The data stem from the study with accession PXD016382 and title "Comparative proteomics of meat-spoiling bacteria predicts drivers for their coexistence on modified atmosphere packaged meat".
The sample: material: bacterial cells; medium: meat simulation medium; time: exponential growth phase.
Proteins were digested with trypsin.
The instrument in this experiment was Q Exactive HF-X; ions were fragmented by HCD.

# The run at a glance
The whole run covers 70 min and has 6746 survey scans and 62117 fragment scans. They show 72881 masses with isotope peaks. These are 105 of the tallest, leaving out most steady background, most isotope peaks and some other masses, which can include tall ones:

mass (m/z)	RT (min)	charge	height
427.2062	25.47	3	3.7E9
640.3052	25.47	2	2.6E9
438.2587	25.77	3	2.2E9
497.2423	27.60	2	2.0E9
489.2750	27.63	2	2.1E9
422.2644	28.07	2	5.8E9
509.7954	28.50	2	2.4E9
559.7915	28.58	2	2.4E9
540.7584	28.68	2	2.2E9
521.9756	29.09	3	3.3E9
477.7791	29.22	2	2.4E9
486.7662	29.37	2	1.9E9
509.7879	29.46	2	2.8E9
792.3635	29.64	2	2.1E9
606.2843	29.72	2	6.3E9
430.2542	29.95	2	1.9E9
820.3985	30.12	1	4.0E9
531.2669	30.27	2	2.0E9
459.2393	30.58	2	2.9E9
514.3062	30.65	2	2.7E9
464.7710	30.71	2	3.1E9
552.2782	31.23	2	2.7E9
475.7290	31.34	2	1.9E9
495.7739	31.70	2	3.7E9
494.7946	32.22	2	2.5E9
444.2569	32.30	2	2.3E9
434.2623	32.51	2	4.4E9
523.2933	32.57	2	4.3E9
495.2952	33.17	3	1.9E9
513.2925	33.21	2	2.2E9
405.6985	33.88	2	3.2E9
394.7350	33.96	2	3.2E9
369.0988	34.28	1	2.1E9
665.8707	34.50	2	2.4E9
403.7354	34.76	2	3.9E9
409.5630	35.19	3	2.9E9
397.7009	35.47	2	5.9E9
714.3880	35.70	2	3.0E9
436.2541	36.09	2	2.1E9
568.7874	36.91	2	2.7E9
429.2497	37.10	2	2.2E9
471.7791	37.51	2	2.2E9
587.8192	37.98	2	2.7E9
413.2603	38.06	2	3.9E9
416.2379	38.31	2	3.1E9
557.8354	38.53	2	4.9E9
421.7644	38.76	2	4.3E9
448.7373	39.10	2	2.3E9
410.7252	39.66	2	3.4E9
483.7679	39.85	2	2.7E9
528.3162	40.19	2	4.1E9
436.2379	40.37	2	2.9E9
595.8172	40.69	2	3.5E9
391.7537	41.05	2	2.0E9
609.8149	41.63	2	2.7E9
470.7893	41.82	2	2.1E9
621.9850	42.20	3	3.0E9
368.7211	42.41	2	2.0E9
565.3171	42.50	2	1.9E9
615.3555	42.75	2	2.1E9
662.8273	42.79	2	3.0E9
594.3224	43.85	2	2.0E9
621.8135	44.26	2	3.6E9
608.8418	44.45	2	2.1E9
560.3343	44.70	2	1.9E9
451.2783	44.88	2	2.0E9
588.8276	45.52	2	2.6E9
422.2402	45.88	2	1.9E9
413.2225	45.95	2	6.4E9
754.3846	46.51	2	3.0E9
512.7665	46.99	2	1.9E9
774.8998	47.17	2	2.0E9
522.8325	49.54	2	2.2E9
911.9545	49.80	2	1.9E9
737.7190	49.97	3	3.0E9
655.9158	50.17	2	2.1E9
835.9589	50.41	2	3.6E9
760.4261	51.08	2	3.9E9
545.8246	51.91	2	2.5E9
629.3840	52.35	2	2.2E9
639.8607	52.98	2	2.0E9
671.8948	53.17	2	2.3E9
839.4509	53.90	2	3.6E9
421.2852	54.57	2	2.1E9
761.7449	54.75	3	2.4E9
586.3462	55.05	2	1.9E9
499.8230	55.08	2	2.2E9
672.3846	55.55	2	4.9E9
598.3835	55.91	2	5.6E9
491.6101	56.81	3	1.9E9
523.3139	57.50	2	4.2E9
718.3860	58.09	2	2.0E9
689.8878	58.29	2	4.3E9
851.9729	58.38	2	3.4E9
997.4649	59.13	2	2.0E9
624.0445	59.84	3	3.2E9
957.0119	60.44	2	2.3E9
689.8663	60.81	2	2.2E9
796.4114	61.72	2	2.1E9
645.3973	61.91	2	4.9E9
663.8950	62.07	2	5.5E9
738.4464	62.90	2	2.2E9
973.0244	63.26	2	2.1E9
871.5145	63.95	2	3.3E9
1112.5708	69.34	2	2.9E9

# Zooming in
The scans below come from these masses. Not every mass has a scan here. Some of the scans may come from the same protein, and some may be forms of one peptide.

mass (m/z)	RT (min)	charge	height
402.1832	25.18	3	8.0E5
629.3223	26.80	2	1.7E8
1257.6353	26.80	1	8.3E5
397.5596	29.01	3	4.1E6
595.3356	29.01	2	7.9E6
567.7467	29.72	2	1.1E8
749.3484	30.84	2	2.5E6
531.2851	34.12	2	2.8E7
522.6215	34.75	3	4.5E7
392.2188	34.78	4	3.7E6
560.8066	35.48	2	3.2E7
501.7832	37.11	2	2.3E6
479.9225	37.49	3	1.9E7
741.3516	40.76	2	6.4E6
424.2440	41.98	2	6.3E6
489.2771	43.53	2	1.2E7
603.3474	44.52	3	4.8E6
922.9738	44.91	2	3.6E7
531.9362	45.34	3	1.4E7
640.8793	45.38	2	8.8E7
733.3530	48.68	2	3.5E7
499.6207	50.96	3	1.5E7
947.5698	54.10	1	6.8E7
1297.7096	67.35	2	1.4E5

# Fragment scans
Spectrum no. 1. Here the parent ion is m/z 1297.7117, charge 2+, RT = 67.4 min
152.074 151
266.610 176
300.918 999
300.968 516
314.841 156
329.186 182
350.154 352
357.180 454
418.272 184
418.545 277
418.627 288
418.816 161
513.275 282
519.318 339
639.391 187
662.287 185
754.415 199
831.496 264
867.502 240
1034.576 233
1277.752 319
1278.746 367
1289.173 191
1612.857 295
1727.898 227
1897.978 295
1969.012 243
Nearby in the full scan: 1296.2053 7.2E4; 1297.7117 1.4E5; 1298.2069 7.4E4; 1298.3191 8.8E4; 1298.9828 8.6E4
Explained peaks: 329.186 is a(4), 357.180 is b(4), 418.272 is y(4), 513.275 is b(6), 519.318 is y(5), 754.415 is b(9), 831.496 is y(8), 867.502 is b(10), 1289.173 is p-NH3 2+, 1612.857 is y(16), 1727.898 is y(17), 1897.978 is y(19), 1969.012 is y(20)
Best candidate: AGEVVGIAGIDGN[Ammonia-loss]GQSELIQAITGLTK [0.25]; or AGEVVGIAGIDGNGQ[Ammonia-loss]SELIQAITGLTK [0.10]
Too few site-determining ions to place the modification firmly.

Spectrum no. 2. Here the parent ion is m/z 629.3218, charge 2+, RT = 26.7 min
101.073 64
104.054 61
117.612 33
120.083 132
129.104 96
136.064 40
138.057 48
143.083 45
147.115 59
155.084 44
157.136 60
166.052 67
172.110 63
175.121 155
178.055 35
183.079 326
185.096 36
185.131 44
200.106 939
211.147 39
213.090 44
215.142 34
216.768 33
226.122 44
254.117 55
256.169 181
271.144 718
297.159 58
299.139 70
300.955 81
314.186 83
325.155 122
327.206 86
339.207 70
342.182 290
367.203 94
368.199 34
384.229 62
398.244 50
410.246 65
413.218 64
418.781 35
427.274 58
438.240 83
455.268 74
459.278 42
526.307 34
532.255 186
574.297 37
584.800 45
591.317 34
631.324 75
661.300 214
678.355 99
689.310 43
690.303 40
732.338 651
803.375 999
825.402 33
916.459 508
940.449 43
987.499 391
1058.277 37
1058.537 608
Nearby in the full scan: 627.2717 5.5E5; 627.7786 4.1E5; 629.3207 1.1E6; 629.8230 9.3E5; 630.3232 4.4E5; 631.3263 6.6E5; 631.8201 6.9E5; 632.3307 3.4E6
Explained peaks: 101.073 is imm. Q, 143.083 is internal AA, 157.136 is internal AL-CO, 172.110 is a(2), 175.121 is y(1), 183.079 is b(2)-NH3, 185.131 is internal AL, 200.106 is b(2), 254.117 is b(3)-NH3, 256.169 is internal AAL, 271.144 is b(3), 314.186 is a(4), 325.155 is b(4)-NH3, 327.206 is internal AALA, 342.182 is b(4), 384.229 is internal QAAL, 427.274 is a(5), 438.240 is b(5)-NH3, 455.268 is b(5), 526.307 is b(6), 532.255 is y(4), 584.800 is y(11)-H2O 2+, 661.300 is y(5), 732.338 is y(6), 803.375 is y(7), 916.459 is y(8), 987.499 is y(9), 1058.537 is y(10)
Best candidate: AQAALAAENNER [0.99]

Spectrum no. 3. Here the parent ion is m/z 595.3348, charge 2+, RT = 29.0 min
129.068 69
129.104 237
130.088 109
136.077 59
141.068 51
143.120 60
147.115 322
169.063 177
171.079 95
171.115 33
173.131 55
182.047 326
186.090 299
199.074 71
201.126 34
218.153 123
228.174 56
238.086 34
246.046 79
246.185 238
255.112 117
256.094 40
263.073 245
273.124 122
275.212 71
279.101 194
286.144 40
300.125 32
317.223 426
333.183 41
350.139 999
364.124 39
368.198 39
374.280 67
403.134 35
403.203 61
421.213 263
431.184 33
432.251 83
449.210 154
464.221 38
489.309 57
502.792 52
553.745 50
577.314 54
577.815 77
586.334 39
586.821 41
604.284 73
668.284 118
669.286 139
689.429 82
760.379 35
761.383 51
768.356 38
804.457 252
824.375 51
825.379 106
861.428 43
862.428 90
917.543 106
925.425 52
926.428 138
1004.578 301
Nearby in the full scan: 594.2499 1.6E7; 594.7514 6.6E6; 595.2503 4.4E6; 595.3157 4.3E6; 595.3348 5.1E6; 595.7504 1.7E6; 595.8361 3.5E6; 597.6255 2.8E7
Explained peaks: 129.104 is y(1)-H2O, 130.088 is y(1)-NH3, 147.115 is y(1), 169.063 is b(2)-NH3, 186.090 is b(2), 255.112 is b(3)-H2O, 256.094 is b(3)-NH3, 273.124 is b(3), 275.212 is y(2), 368.198 is b(4)-H2O, 374.280 is y(3), 431.184 is internal DTVD, 489.309 is y(4), 502.792 is y(9) 2+, 586.334 is p-H2O 2+, 586.821 is p-NH3 2+, 689.429 is y(6), 804.457 is y(7), 917.543 is y(8), 1004.578 is y(9)
Best candidate: GQSIDTVDVKK [0.99]
Likely interfering peptide: DM[Oxidation]TGVGMM[Oxidation]DAK (2+), giving 218.153 is y(2), 263.073 is b(2), 333.183 is y(3), 364.124 is b(3), 668.284 is y(6), 824.375 is y(8), 925.425 is y(9)

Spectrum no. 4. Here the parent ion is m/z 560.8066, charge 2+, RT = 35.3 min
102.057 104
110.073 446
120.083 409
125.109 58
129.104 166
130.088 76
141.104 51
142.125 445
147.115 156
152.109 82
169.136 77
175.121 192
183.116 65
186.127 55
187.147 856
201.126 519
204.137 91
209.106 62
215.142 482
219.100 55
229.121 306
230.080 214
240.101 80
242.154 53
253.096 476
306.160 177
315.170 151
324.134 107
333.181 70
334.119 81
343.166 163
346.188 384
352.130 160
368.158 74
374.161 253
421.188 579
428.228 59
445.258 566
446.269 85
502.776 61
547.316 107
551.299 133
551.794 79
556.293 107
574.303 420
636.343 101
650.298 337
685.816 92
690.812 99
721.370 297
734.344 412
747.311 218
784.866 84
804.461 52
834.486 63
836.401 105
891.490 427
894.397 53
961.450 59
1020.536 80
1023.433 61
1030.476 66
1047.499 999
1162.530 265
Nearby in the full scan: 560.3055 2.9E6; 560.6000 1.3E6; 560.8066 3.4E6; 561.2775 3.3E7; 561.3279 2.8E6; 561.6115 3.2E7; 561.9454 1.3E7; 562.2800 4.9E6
Explained peaks: 102.057 is imm. E, 129.104 is y(1)-H2O, 130.088 is y(1)-NH3, 147.115 is y(1), 186.127 is y(2)-H2O, 201.126 is a(2), 204.137 is y(2), 229.121 is b(2), 315.170 is y(3)-H2O, 333.181 is y(3), 446.269 is y(4), 547.316 is y(5), 551.299 is p-H2O 2+, 551.794 is p-NH3 2+, 804.461 is y(8), 891.490 is y(9), 1020.536 is y(10)
Best candidate: VESGSITLEGK isolated at M+1 [0.99]

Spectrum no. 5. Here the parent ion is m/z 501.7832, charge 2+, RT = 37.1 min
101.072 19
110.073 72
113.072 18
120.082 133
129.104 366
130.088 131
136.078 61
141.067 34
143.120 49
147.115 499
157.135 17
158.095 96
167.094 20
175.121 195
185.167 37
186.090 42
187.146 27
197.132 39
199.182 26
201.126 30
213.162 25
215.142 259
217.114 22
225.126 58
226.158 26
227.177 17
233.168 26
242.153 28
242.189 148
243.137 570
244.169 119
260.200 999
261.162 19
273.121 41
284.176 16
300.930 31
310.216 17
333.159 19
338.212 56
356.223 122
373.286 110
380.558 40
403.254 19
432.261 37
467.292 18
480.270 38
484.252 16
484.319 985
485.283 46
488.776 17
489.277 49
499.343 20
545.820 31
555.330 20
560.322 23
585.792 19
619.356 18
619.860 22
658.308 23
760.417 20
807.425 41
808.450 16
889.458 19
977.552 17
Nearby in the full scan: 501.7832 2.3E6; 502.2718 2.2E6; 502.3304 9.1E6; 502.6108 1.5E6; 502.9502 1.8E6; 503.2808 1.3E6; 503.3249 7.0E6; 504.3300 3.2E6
Explained peaks: none
Best candidate: no confident match

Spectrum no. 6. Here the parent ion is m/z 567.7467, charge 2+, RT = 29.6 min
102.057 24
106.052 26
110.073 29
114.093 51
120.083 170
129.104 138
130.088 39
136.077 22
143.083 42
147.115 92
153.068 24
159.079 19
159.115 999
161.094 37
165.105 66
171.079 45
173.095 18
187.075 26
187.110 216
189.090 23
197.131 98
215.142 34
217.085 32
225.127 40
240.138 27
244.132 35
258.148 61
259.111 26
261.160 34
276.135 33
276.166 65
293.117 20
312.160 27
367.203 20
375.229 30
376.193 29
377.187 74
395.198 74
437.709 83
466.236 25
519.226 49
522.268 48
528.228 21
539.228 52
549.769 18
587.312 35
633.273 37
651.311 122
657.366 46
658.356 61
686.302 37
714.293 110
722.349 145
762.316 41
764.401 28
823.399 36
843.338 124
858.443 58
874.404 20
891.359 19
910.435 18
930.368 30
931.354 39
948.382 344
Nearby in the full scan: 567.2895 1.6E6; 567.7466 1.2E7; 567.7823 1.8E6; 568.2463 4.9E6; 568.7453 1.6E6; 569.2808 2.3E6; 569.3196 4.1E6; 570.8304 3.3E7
Explained peaks: 102.057 is imm. E, 106.052 is y(1), 110.073 is imm. H, 120.083 is imm. F, 159.079 is internal GE-CO, 159.115 is a(2), 187.075 is internal GE, 187.110 is b(2), 217.085 is y(2)-H2O, 244.132 is b(3), 519.226 is y(4), 528.228 is internal ENHF, 633.273 is y(5), 762.316 is y(6), 891.359 is y(7), 930.368 is y(8)-H2O, 931.354 is y(8)-NH3, 948.382 is y(8)
Best candidate: SVGEENHFES [0.99]

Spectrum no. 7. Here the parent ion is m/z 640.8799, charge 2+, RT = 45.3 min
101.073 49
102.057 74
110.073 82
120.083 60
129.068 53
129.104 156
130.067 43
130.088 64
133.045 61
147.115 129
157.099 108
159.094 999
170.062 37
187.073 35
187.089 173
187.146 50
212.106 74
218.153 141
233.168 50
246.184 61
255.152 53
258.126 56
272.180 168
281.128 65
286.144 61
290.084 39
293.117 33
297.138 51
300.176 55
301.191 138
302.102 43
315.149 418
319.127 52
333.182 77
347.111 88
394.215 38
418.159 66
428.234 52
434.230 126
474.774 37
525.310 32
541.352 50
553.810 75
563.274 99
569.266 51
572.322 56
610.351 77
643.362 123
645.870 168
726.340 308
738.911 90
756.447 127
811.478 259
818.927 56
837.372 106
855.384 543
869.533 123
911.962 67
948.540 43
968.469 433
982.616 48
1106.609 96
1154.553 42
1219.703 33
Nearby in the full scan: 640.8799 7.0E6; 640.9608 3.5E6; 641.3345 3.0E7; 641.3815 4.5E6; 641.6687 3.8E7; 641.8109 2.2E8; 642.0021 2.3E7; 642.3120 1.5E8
Explained peaks: 101.073 is imm. Q, 212.106 is b(2), 281.128 is b(3)-H2O, 394.215 is b(4)-H2O, 525.310 is b(5), 572.322 is y(5), 643.362 is y(6), 756.447 is y(7), 869.533 is y(8), 982.616 is y(9)
Best candidate: NPSLLIAAQPTR [0.90]
Likely interfering peptide: GAWLEYETDAK (2+), giving 129.068 is b(2), 147.115 is y(1), 218.153 is y(2), 315.149 is b(3), 333.182 is y(3), 428.234 is b(4), 434.230 is y(4), 563.274 is y(5), 726.340 is y(6), 855.384 is y(7), 968.469 is y(8), 1154.553 is y(9)

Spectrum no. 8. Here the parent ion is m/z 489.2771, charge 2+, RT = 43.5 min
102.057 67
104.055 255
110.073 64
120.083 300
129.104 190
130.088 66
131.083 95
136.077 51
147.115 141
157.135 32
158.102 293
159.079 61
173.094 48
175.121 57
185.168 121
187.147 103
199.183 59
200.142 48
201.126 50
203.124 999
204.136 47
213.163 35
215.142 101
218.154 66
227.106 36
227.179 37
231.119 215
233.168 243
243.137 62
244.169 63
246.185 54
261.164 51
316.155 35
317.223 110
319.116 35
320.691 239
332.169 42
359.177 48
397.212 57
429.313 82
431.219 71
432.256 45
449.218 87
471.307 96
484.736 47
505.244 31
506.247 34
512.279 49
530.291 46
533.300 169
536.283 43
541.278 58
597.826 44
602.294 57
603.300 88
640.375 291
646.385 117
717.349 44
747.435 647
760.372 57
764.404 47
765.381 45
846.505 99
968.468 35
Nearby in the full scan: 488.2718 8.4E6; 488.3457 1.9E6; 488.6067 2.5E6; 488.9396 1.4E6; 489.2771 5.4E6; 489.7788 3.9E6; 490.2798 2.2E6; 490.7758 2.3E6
Explained peaks: 104.055 is imm. M, 129.104 is y(1)-H2O, 130.088 is y(1)-NH3, 147.115 is y(1), 187.147 is internal TL-CO, 200.142 is y(2)-H2O, 201.126 is y(2)-NH3, 203.124 is a(2), 215.142 is internal TL, 218.154 is y(2), 231.119 is b(2), 316.155 is internal TDV, 317.223 is y(3), 332.169 is b(3), 431.219 is internal TLTD, 432.256 is y(4), 533.300 is y(5), 646.385 is y(6), 747.435 is y(7), 846.505 is y(8)
Best candidate: MVTLTDVAK [0.99]

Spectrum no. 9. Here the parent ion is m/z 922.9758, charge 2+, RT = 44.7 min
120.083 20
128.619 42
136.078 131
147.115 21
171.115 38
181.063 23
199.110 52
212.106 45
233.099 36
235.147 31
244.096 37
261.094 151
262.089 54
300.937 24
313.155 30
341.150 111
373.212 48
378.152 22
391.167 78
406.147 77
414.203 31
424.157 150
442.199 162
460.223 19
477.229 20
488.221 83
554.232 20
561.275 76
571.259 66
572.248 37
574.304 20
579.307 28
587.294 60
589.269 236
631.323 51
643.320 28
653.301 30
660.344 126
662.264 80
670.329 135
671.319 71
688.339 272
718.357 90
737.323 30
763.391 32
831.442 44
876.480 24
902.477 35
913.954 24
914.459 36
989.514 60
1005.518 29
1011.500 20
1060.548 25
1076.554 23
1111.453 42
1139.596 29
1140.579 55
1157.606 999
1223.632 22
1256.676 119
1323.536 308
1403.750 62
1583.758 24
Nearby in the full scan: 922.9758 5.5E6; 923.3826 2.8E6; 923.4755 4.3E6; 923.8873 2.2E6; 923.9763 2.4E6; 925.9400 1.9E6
Explained peaks: 120.083 is imm. F, 147.115 is y(1), 171.115 is a(2), 199.110 is b(2), 212.106 is internal PN, 244.096 is internal NE, 313.155 is b(3), 341.150 is internal PNE, 391.167 is internal NEF, 414.203 is a(4), 442.199 is b(4), 488.221 is internal PNEF, 561.275 is a(5), 571.259 is b(5)-H2O, 572.248 is b(5)-NH3, 574.304 is y(5), 579.307 is y(12) 2+, 587.294 is internal PNEFV, 589.269 is b(5), 631.323 is y(6), 660.344 is a(6), 670.329 is b(6)-H2O, 671.319 is b(6)-NH3, 688.339 is b(6), 718.357 is y(7), 831.442 is y(8), 902.477 is y(9), 914.459 is p-NH3 2+, 989.514 is y(10), 1060.548 is y(11), 1139.596 is y(12)-H2O, 1140.579 is y(12)-NH3, 1157.606 is y(12), 1256.676 is y(13), 1403.750 is y(14)
Best candidate: TPNEFVPASALSGGNQQK [0.99]

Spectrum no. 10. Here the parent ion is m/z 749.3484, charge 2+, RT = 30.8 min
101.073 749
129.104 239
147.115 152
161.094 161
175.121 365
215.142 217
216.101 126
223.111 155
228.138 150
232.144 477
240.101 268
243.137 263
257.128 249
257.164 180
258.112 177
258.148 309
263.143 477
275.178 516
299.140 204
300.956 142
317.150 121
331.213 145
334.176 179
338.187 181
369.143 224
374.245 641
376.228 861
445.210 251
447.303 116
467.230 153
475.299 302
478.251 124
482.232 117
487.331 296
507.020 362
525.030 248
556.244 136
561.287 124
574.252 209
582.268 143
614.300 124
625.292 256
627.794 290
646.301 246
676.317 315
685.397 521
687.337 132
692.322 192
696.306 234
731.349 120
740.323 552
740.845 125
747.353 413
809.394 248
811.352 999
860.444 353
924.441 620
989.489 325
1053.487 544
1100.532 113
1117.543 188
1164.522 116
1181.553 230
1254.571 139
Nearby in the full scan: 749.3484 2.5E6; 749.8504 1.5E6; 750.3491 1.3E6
Explained peaks: 101.073 is imm. Q, 161.094 is a(2), 175.121 is y(1), 232.144 is y(2), 299.140 is b(3)-H2O, 317.150 is b(3), 331.213 is y(3), 445.210 is b(4), 478.251 is y(4), 556.244 is b(5)-H2O, 561.287 is y(5)-CH4SO, 574.252 is b(5), 582.268 is y(10)-H2O 2+, 625.292 is y(5), 646.301 is y(11)-H2O 2+, 676.317 is y(6)-CH4SO, 687.337 is b(6), 740.323 is y(6), 747.353 is y(7)-CH4SO, 811.352 is y(7), 860.444 is y(8)-CH4SO, 924.441 is y(8), 989.489 is y(9)-CH4SO, 1053.487 is y(9), 1117.543 is y(10)-CH4SO, 1164.522 is y(10)-NH3, 1181.553 is y(10)
Best candidate: TSQQELADM[Oxidation]M[Oxidation]VGR [0.99]

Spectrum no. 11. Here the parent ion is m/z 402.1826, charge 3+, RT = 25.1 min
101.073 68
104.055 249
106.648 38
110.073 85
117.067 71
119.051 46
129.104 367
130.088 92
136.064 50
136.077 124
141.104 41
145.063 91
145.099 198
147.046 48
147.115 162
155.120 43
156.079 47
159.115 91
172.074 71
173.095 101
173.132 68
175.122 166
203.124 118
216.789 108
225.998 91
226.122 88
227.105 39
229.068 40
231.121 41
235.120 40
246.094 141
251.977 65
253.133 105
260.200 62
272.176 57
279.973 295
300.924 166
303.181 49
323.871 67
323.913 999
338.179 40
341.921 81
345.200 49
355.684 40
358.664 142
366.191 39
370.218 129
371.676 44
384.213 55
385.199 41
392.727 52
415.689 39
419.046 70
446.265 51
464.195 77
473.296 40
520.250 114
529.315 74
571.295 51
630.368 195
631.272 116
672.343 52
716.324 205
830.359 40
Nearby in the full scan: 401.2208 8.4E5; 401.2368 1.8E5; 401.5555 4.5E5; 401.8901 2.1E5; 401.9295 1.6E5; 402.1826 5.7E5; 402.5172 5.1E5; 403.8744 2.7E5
Explained peaks: none
Best candidate: unknown

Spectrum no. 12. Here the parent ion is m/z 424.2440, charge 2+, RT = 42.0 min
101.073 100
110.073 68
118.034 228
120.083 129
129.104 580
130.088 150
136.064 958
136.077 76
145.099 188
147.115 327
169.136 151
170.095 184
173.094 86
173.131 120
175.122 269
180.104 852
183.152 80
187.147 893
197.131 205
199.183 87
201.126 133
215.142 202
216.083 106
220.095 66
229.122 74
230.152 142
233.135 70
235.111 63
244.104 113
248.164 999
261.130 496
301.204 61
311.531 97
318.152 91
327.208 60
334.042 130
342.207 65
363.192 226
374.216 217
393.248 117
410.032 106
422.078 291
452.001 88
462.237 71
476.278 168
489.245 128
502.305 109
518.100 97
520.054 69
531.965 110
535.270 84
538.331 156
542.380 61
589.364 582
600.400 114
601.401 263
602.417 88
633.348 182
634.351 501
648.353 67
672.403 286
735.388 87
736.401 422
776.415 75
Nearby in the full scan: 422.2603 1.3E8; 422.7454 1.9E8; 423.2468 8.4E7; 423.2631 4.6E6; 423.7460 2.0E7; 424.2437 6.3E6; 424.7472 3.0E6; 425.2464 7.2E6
Explained peaks: none
Best candidate: unidentified

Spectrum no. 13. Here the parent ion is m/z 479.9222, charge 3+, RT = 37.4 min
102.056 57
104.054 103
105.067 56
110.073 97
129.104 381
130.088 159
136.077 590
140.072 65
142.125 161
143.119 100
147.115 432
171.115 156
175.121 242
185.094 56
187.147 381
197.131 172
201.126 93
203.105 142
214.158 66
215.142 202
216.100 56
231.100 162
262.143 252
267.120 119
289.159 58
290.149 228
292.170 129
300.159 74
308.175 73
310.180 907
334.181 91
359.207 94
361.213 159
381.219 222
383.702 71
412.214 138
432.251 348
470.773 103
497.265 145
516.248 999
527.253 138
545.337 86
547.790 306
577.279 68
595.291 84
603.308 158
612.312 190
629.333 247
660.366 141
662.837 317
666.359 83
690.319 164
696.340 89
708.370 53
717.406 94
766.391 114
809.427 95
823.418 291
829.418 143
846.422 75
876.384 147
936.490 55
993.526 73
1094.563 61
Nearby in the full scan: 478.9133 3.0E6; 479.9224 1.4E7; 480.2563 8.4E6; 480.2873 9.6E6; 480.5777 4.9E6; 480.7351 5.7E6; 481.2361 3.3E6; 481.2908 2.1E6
Explained peaks: 102.056 is imm. E, 110.073 is imm. H, 143.119 is internal GL-CO, 171.115 is internal GL, 175.121 is y(1), 187.147 is a(2), 197.131 is b(2)-H2O, 203.105 is internal TE-CO, 215.142 is b(2), 231.100 is internal TE, 290.149 is y(2), 308.175 is internal LGH, 383.702 is y(6) 2+, 412.214 is y(7) 2+, 497.265 is y(9) 2+, 516.248 is y(4), 547.790 is y(10) 2+, 603.308 is y(11)-H2O 2+, 612.312 is y(11) 2+, 629.333 is y(5), 662.837 is y(12) 2+, 766.391 is y(6), 809.427 is b(8), 823.418 is y(7), 993.526 is y(9), 1094.563 is y(10)
Best candidate: ITETGLGHIPEDR [0.99]

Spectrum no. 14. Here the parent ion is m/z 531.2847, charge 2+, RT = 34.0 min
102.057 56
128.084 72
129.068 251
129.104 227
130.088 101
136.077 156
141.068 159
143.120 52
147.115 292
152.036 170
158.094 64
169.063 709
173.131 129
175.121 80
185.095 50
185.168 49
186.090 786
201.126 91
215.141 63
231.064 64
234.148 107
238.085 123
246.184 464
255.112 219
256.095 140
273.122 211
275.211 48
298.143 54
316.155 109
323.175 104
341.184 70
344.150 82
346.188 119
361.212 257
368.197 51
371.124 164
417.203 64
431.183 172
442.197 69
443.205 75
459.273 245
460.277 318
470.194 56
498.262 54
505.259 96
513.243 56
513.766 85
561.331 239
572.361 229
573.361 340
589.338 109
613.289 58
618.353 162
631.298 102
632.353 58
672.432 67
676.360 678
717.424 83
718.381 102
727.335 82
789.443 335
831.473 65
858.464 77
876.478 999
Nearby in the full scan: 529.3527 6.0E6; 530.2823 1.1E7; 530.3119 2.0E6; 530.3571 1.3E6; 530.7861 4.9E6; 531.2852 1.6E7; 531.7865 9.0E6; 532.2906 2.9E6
Compared with scan 3, the neutral mass is about 128.10 Da lighter. Recurring here: that scan's b(2), b(3) and y(1). Moved by the same mass: that scan's y(3) to 246.184 (y(2) here), y(4) to 361.212 (y(3) here), y(6) to 561.331 (y(5) here), y(7) to 676.360 (y(6) here), y(8) to 789.443 (y(7) here).
Explained peaks: 129.104 is y(1)-H2O, 130.088 is y(1)-NH3, 147.115 is y(1), 158.094 is a(2), 169.063 is b(2)-NH3, 173.131 is internal SI-CO, 186.090 is b(2), 201.126 is internal SI, 246.184 is y(2), 255.112 is b(3)-H2O, 256.095 is b(3)-NH3, 273.122 is b(3), 298.143 is internal SID-H2O, 316.155 is internal SID, 361.212 is y(3), 368.197 is b(4)-H2O, 417.203 is internal SIDT, 431.183 is internal DTVD, 460.277 is y(4), 561.331 is y(5), 676.360 is y(6), 789.443 is y(7), 858.464 is y(8)-H2O, 876.478 is y(8)
Best candidate: GQSIDTVDVK [0.99]

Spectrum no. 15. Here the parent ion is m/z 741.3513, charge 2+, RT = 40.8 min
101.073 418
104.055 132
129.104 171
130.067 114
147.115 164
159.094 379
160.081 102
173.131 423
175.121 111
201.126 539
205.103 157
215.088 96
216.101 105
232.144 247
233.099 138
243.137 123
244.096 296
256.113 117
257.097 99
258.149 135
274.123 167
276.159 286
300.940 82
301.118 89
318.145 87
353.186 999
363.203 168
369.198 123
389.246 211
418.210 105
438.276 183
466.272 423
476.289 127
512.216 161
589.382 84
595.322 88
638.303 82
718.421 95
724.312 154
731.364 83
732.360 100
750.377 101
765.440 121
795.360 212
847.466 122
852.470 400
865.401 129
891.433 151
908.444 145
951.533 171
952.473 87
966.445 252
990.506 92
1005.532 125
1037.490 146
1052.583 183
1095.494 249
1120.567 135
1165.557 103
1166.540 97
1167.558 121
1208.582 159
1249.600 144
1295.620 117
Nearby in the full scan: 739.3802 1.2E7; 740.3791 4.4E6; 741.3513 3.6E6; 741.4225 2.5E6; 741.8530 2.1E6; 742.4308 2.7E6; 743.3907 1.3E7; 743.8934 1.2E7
Explained peaks: 101.073 is imm. Q, 104.055 is imm. M, 175.121 is y(1), 232.144 is y(2), 638.303 is y(11)-H2O 2+, 731.364 is y(7)-CH4SO, 795.360 is y(7), 908.444 is y(8), 1037.490 is y(9), 1165.557 is y(10)
Best candidate: TSQQELADM[Oxidation]MVGR [0.50]; or TSQQELADMM[Oxidation]VGR [0.40]
Too few site-determining ions to place the modification firmly.
Likely interfering peptide: MTEDGTEEIISTR (2+), giving 233.099 is b(2), 363.203 is y(3), 476.289 is y(4), 718.421 is y(6), 847.466 is y(7), 1005.532 is y(9), 1120.567 is y(10), 1249.600 is y(11)

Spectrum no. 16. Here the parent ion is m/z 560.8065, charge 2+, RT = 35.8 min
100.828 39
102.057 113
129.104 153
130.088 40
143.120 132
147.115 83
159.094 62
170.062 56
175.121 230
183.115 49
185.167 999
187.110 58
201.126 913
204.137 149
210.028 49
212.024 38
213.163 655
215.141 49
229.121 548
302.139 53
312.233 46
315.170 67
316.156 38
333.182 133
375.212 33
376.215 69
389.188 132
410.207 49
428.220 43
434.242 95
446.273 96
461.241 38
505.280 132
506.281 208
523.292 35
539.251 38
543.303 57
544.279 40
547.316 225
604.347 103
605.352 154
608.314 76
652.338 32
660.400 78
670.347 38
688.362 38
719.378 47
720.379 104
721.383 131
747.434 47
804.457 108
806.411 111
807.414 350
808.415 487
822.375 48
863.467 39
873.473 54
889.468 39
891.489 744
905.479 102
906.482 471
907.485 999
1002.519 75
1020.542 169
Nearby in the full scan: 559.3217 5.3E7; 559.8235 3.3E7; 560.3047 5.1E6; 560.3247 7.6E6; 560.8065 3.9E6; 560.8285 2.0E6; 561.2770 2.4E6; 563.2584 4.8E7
Explained peaks: 102.057 is imm. E, 129.104 is y(1)-H2O, 130.088 is y(1)-NH3, 147.115 is y(1), 187.110 is y(2)-NH3, 201.126 is a(2), 204.137 is y(2), 229.121 is b(2), 315.170 is y(3)-H2O, 316.156 is b(3), 333.182 is y(3), 547.316 is y(5), 660.400 is y(6), 747.434 is y(7), 804.457 is y(8), 873.473 is y(9)-H2O, 891.489 is y(9), 1002.519 is y(10)-H2O, 1020.542 is y(10)
Best candidate: VESGSITLEGK isolated at M+1 [0.99]

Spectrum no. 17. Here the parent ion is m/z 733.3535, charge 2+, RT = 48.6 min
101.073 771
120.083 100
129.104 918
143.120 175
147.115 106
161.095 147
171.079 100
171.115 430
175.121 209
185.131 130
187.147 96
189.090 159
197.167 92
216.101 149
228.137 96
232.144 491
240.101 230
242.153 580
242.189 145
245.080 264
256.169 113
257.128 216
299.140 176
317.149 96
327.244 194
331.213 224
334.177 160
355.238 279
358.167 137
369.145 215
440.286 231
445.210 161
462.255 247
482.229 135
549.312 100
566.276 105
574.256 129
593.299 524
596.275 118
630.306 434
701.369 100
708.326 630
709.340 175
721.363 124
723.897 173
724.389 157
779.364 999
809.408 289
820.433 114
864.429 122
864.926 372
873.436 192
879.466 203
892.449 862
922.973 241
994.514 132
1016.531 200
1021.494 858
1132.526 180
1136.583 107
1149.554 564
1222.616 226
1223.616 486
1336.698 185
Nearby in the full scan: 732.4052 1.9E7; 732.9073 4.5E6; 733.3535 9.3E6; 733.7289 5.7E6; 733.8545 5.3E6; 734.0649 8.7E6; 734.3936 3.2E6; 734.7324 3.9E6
Compared with scan 10, this peptide measures about 31.99 Da lighter. Shared peaks include that scan's b(3), b(4), b(5), y(1), y(2) and y(3). Shifted by that mass: scan 10's y(5) to 593.299, y(6) to 708.326, y(7) to 779.364, y(8) to 892.449, y(9) to 1021.494.
Explained peaks: 101.073 is imm. Q, 161.095 is a(2), 171.079 is b(2)-H2O, 175.121 is y(1), 185.131 is internal LA, 189.090 is b(2), 216.101 is internal SQ, 232.144 is y(2), 257.128 is internal QQ, 299.140 is b(3)-H2O, 317.149 is b(3), 331.213 is y(3), 445.210 is b(4), 462.255 is y(4), 566.276 is y(10)-H2O 2+, 574.256 is b(5), 593.299 is y(5), 630.306 is y(11)-H2O 2+, 708.326 is y(6), 779.364 is y(7), 892.449 is y(8), 1021.494 is y(9), 1132.526 is y(10)-NH3, 1149.554 is y(10)
Best candidate: TSQQELADMMVGR [0.99]
Likely interfering peptide: VAALVQSESGQIHGIINGYDK (3+), giving 147.115 is y(1), 171.115 is b(2), 242.153 is b(3), 355.238 is b(4), 482.229 is y(4), 596.275 is y(5), 879.466 is y(8), 1016.531 is y(9)

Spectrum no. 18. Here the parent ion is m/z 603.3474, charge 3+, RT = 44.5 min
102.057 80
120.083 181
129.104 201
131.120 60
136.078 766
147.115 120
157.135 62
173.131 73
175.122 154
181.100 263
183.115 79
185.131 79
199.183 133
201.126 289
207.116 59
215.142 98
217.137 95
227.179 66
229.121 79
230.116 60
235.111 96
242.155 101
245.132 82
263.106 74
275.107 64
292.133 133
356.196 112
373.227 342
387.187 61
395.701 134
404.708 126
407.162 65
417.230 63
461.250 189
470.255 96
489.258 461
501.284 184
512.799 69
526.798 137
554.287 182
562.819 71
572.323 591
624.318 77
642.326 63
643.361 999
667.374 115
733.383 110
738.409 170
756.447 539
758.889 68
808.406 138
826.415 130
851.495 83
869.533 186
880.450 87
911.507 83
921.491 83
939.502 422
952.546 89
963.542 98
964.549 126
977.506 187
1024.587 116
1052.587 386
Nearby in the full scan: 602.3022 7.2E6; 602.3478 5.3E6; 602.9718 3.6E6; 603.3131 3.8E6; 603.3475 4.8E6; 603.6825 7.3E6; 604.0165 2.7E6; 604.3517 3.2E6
Relative to scan 7, this peptide measures about 527.28 Da heavier. Recurring here: that scan's y(5), y(6), y(7) and y(8). Moved by the same mass: scan 7's b(5) to 1052.587 (b(9) here).
Explained peaks: 102.057 is a(1), 157.135 is internal IA-CO, 173.131 is internal SL-CO, 175.122 is y(1), 183.115 is internal SL-H2O, 185.131 is internal IA, 199.183 is internal LL-CO, 201.126 is internal SL, 215.142 is a(2), 227.179 is internal LL, 356.196 is y(3)-NH3, 373.227 is y(3), 404.708 is b(7)-H2O 2+, 461.250 is b(8)-H2O 2+, 470.255 is b(8) 2+, 501.284 is y(4), 526.798 is b(9) 2+, 572.323 is y(5), 624.318 is b(5)-H2O, 642.326 is b(5), 643.361 is y(6), 756.447 is y(7), 808.406 is b(7)-H2O, 826.415 is b(7), 869.533 is y(8), 911.507 is a(8), 921.491 is b(8)-H2O, 939.502 is b(8), 1024.587 is a(9), 1052.587 is b(9)
Best candidate: ELERNPSLLIAAQPTR [0.99]
Likely interfering peptide: YQDFETATLAIHNGAR (3+), giving 292.133 is b(2), 407.162 is b(3), 554.287 is y(5), 667.374 is y(6), 738.409 is y(7), 851.495 is y(8), 952.546 is y(9)

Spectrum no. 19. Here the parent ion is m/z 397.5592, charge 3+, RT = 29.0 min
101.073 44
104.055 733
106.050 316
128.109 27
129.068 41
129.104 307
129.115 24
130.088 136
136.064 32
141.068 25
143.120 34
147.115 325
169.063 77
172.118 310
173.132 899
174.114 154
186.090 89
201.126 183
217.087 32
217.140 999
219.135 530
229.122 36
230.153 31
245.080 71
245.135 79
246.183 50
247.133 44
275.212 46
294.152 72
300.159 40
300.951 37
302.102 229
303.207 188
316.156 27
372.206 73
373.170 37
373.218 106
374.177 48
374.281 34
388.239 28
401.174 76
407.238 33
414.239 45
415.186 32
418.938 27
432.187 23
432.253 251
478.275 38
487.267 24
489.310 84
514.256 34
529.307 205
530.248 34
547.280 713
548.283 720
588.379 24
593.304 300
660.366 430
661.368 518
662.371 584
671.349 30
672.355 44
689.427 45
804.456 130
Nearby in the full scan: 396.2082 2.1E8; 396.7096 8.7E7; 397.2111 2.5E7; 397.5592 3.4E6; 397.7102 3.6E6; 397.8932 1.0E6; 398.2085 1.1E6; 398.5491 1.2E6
Explained peaks: 101.073 is imm. Q, 129.104 is y(1)-H2O, 130.088 is y(1)-NH3, 147.115 is y(1), 169.063 is b(2)-NH3, 186.090 is b(2), 275.212 is y(2), 374.281 is y(3), 489.310 is y(4), 588.379 is y(5), 689.427 is y(6), 804.456 is y(7)
Best candidate: GQSIDTVDVKK isolated at M+1 [0.90]

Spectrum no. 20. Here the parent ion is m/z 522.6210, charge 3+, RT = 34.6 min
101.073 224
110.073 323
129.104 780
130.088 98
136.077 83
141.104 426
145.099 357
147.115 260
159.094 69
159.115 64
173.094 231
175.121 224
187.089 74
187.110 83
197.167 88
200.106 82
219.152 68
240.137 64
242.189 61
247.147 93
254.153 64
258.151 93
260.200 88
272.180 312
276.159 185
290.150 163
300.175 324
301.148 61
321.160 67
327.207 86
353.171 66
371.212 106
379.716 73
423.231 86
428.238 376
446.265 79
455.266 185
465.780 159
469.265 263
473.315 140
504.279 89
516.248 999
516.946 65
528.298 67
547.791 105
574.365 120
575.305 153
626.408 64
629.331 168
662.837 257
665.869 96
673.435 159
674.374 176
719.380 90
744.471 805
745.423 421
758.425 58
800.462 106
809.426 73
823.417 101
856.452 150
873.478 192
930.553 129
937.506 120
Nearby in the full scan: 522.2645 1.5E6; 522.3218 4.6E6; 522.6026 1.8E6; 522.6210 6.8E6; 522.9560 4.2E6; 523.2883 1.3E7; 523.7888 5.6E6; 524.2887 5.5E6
Compared with scan 13, this peptide measures about 128.10 Da heavier. Shared peaks include scan 13's y(1), y(2), y(4), y(5), y(7), y(10) 2+ and y(12) 2+.
Explained peaks: 110.073 is imm. H, 175.121 is y(1), 242.189 is b(2), 290.150 is y(2), 469.265 is b(9) 2+, 516.248 is y(4), 516.946 is p-NH3 3+, 547.791 is y(10) 2+, 629.331 is y(5), 662.837 is y(12) 2+, 719.380 is y(13) 2+, 800.462 is b(8), 823.417 is y(7)
Best candidate: KITETGLGHIPEDR [0.99]
Likely interfering peptide: IWAVTPTKK (2+), giving 147.115 is y(1), 300.175 is b(2), 371.212 is b(3), 473.315 is y(4), 574.365 is y(5), 673.435 is y(6), 744.471 is y(7), 930.553 is y(8)

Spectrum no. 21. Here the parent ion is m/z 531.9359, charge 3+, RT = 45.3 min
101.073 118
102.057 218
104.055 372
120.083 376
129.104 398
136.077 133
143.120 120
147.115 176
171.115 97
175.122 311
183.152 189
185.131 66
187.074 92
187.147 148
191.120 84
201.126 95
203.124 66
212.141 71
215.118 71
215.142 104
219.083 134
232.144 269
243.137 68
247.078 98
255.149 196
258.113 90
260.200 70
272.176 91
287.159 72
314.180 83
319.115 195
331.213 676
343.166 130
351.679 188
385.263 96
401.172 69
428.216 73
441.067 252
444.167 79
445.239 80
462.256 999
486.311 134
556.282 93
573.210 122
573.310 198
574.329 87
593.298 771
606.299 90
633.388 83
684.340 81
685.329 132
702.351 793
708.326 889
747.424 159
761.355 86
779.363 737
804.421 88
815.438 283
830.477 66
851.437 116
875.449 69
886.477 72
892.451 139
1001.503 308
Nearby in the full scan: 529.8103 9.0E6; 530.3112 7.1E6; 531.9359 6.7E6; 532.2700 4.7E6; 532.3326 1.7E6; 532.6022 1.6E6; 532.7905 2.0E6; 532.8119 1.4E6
Relative to scan 17, the neutral mass is about 128.09 Da heavier. The peaks in common include scan 17's y(1), y(2), y(3), y(4), y(5), y(6), y(7) and y(8). Moved by the same mass: that scan's b(4) to 573.310 (b(5) here), b(5) to 702.351 (b(6) here).
Explained peaks: 101.073 is imm. Q, 102.057 is imm. E, 104.055 is imm. M, 175.122 is y(1), 185.131 is internal LA, 187.074 is internal AD, 212.141 is b(2)-H2O, 215.118 is y(2)-NH3, 215.142 is internal EL-CO, 219.083 is internal DM-CO, 232.144 is y(2), 243.137 is internal EL, 247.078 is internal DM, 258.113 is internal QE, 287.159 is b(5) 2+, 331.213 is y(3), 343.166 is b(6)-NH3 2+, 351.679 is b(6) 2+, 428.216 is b(4)-NH3, 462.256 is y(4), 556.282 is b(5)-NH3, 573.310 is b(5), 593.298 is y(5), 684.340 is b(6)-H2O, 685.329 is b(6)-NH3, 702.351 is b(6), 708.326 is y(6), 761.355 is y(7)-H2O, 779.363 is y(7), 815.438 is b(7), 886.477 is b(8), 892.451 is y(8), 1001.503 is b(9)
Best candidate: KTSQQELADMMVGR [0.99]

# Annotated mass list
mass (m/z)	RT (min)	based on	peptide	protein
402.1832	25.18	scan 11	not assigned	-
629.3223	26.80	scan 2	AQAALAAENNER	Heme ABC transporter ATP-binding protein (A0A2R8A253)
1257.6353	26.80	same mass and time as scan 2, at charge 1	AQAALAAENNER	Heme ABC transporter ATP-binding protein (A0A2R8A253)
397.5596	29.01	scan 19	GQSIDTVDVKK isolated at M+1	Heme ABC transporter ATP-binding protein (A0A2R8A253)
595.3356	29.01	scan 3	GQSIDTVDVKK	Heme ABC transporter ATP-binding protein (A0A2R8A253)
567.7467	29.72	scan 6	SVGEENHFES	Heme ABC transporter ATP-binding protein (A0A2R8A253)
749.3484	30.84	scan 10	TSQQELADM[Oxidation]M[Oxidation]VGR	Heme ABC transporter ATP-binding protein (A0A2R8A253)
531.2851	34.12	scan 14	GQSIDTVDVK	Heme ABC transporter ATP-binding protein (A0A2R8A253)
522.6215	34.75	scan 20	KITETGLGHIPEDR	Heme ABC transporter ATP-binding protein (A0A2R8A253)
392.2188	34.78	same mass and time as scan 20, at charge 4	KITETGLGHIPEDR	Heme ABC transporter ATP-binding protein (A0A2R8A253)
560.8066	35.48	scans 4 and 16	VESGSITLEGK isolated at M+1	Heme ABC transporter ATP-binding protein (A0A2R8A253)
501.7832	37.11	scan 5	not assigned	-
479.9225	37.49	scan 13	ITETGLGHIPEDR	Heme ABC transporter ATP-binding protein (A0A2R8A253)
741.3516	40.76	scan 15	TSQQELADM[Oxidation]MVGR (site uncertain)	Heme ABC transporter ATP-binding protein (A0A2R8A253)
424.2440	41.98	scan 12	not assigned	-
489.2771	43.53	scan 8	MVTLTDVAK	LacI family transcriptional regulator (A0A5F0N5K4)
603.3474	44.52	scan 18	ELERNPSLLIAAQPTR	Heme ABC transporter ATP-binding protein (A0A2R8A253)
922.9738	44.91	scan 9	TPNEFVPASALSGGNQQK	Heme ABC transporter ATP-binding protein (A0A2R8A253)
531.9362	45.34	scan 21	KTSQQELADMMVGR	Heme ABC transporter ATP-binding protein (A0A2R8A253)
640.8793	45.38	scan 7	NPSLLIAAQPTR	Heme ABC transporter ATP-binding protein (A0A2R8A253)
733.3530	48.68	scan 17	TSQQELADMMVGR	Heme ABC transporter ATP-binding protein (A0A2R8A253)
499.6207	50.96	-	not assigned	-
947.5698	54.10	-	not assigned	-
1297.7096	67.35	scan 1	AGEVVGIAGIDGN[Ammonia-loss]GQSELIQAITGLTK (only a guess)	Heme ABC transporter ATP-binding protein (A0A2R8A253), if the peptide is right

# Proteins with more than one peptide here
- Scans 2, 3, 4, 6, 7, 9, 10, 13, 14, 15, 16, 17, 18, 19, 20 and 21: 12 peptides of Heme ABC transporter ATP-binding protein (CKN69_12510, A0A2R8A253). These scans cover residues 219-242, 312-322, 331-344, 395-412, 418-433 and 508-529 of its 529 residues. Scan 1 may belong here too.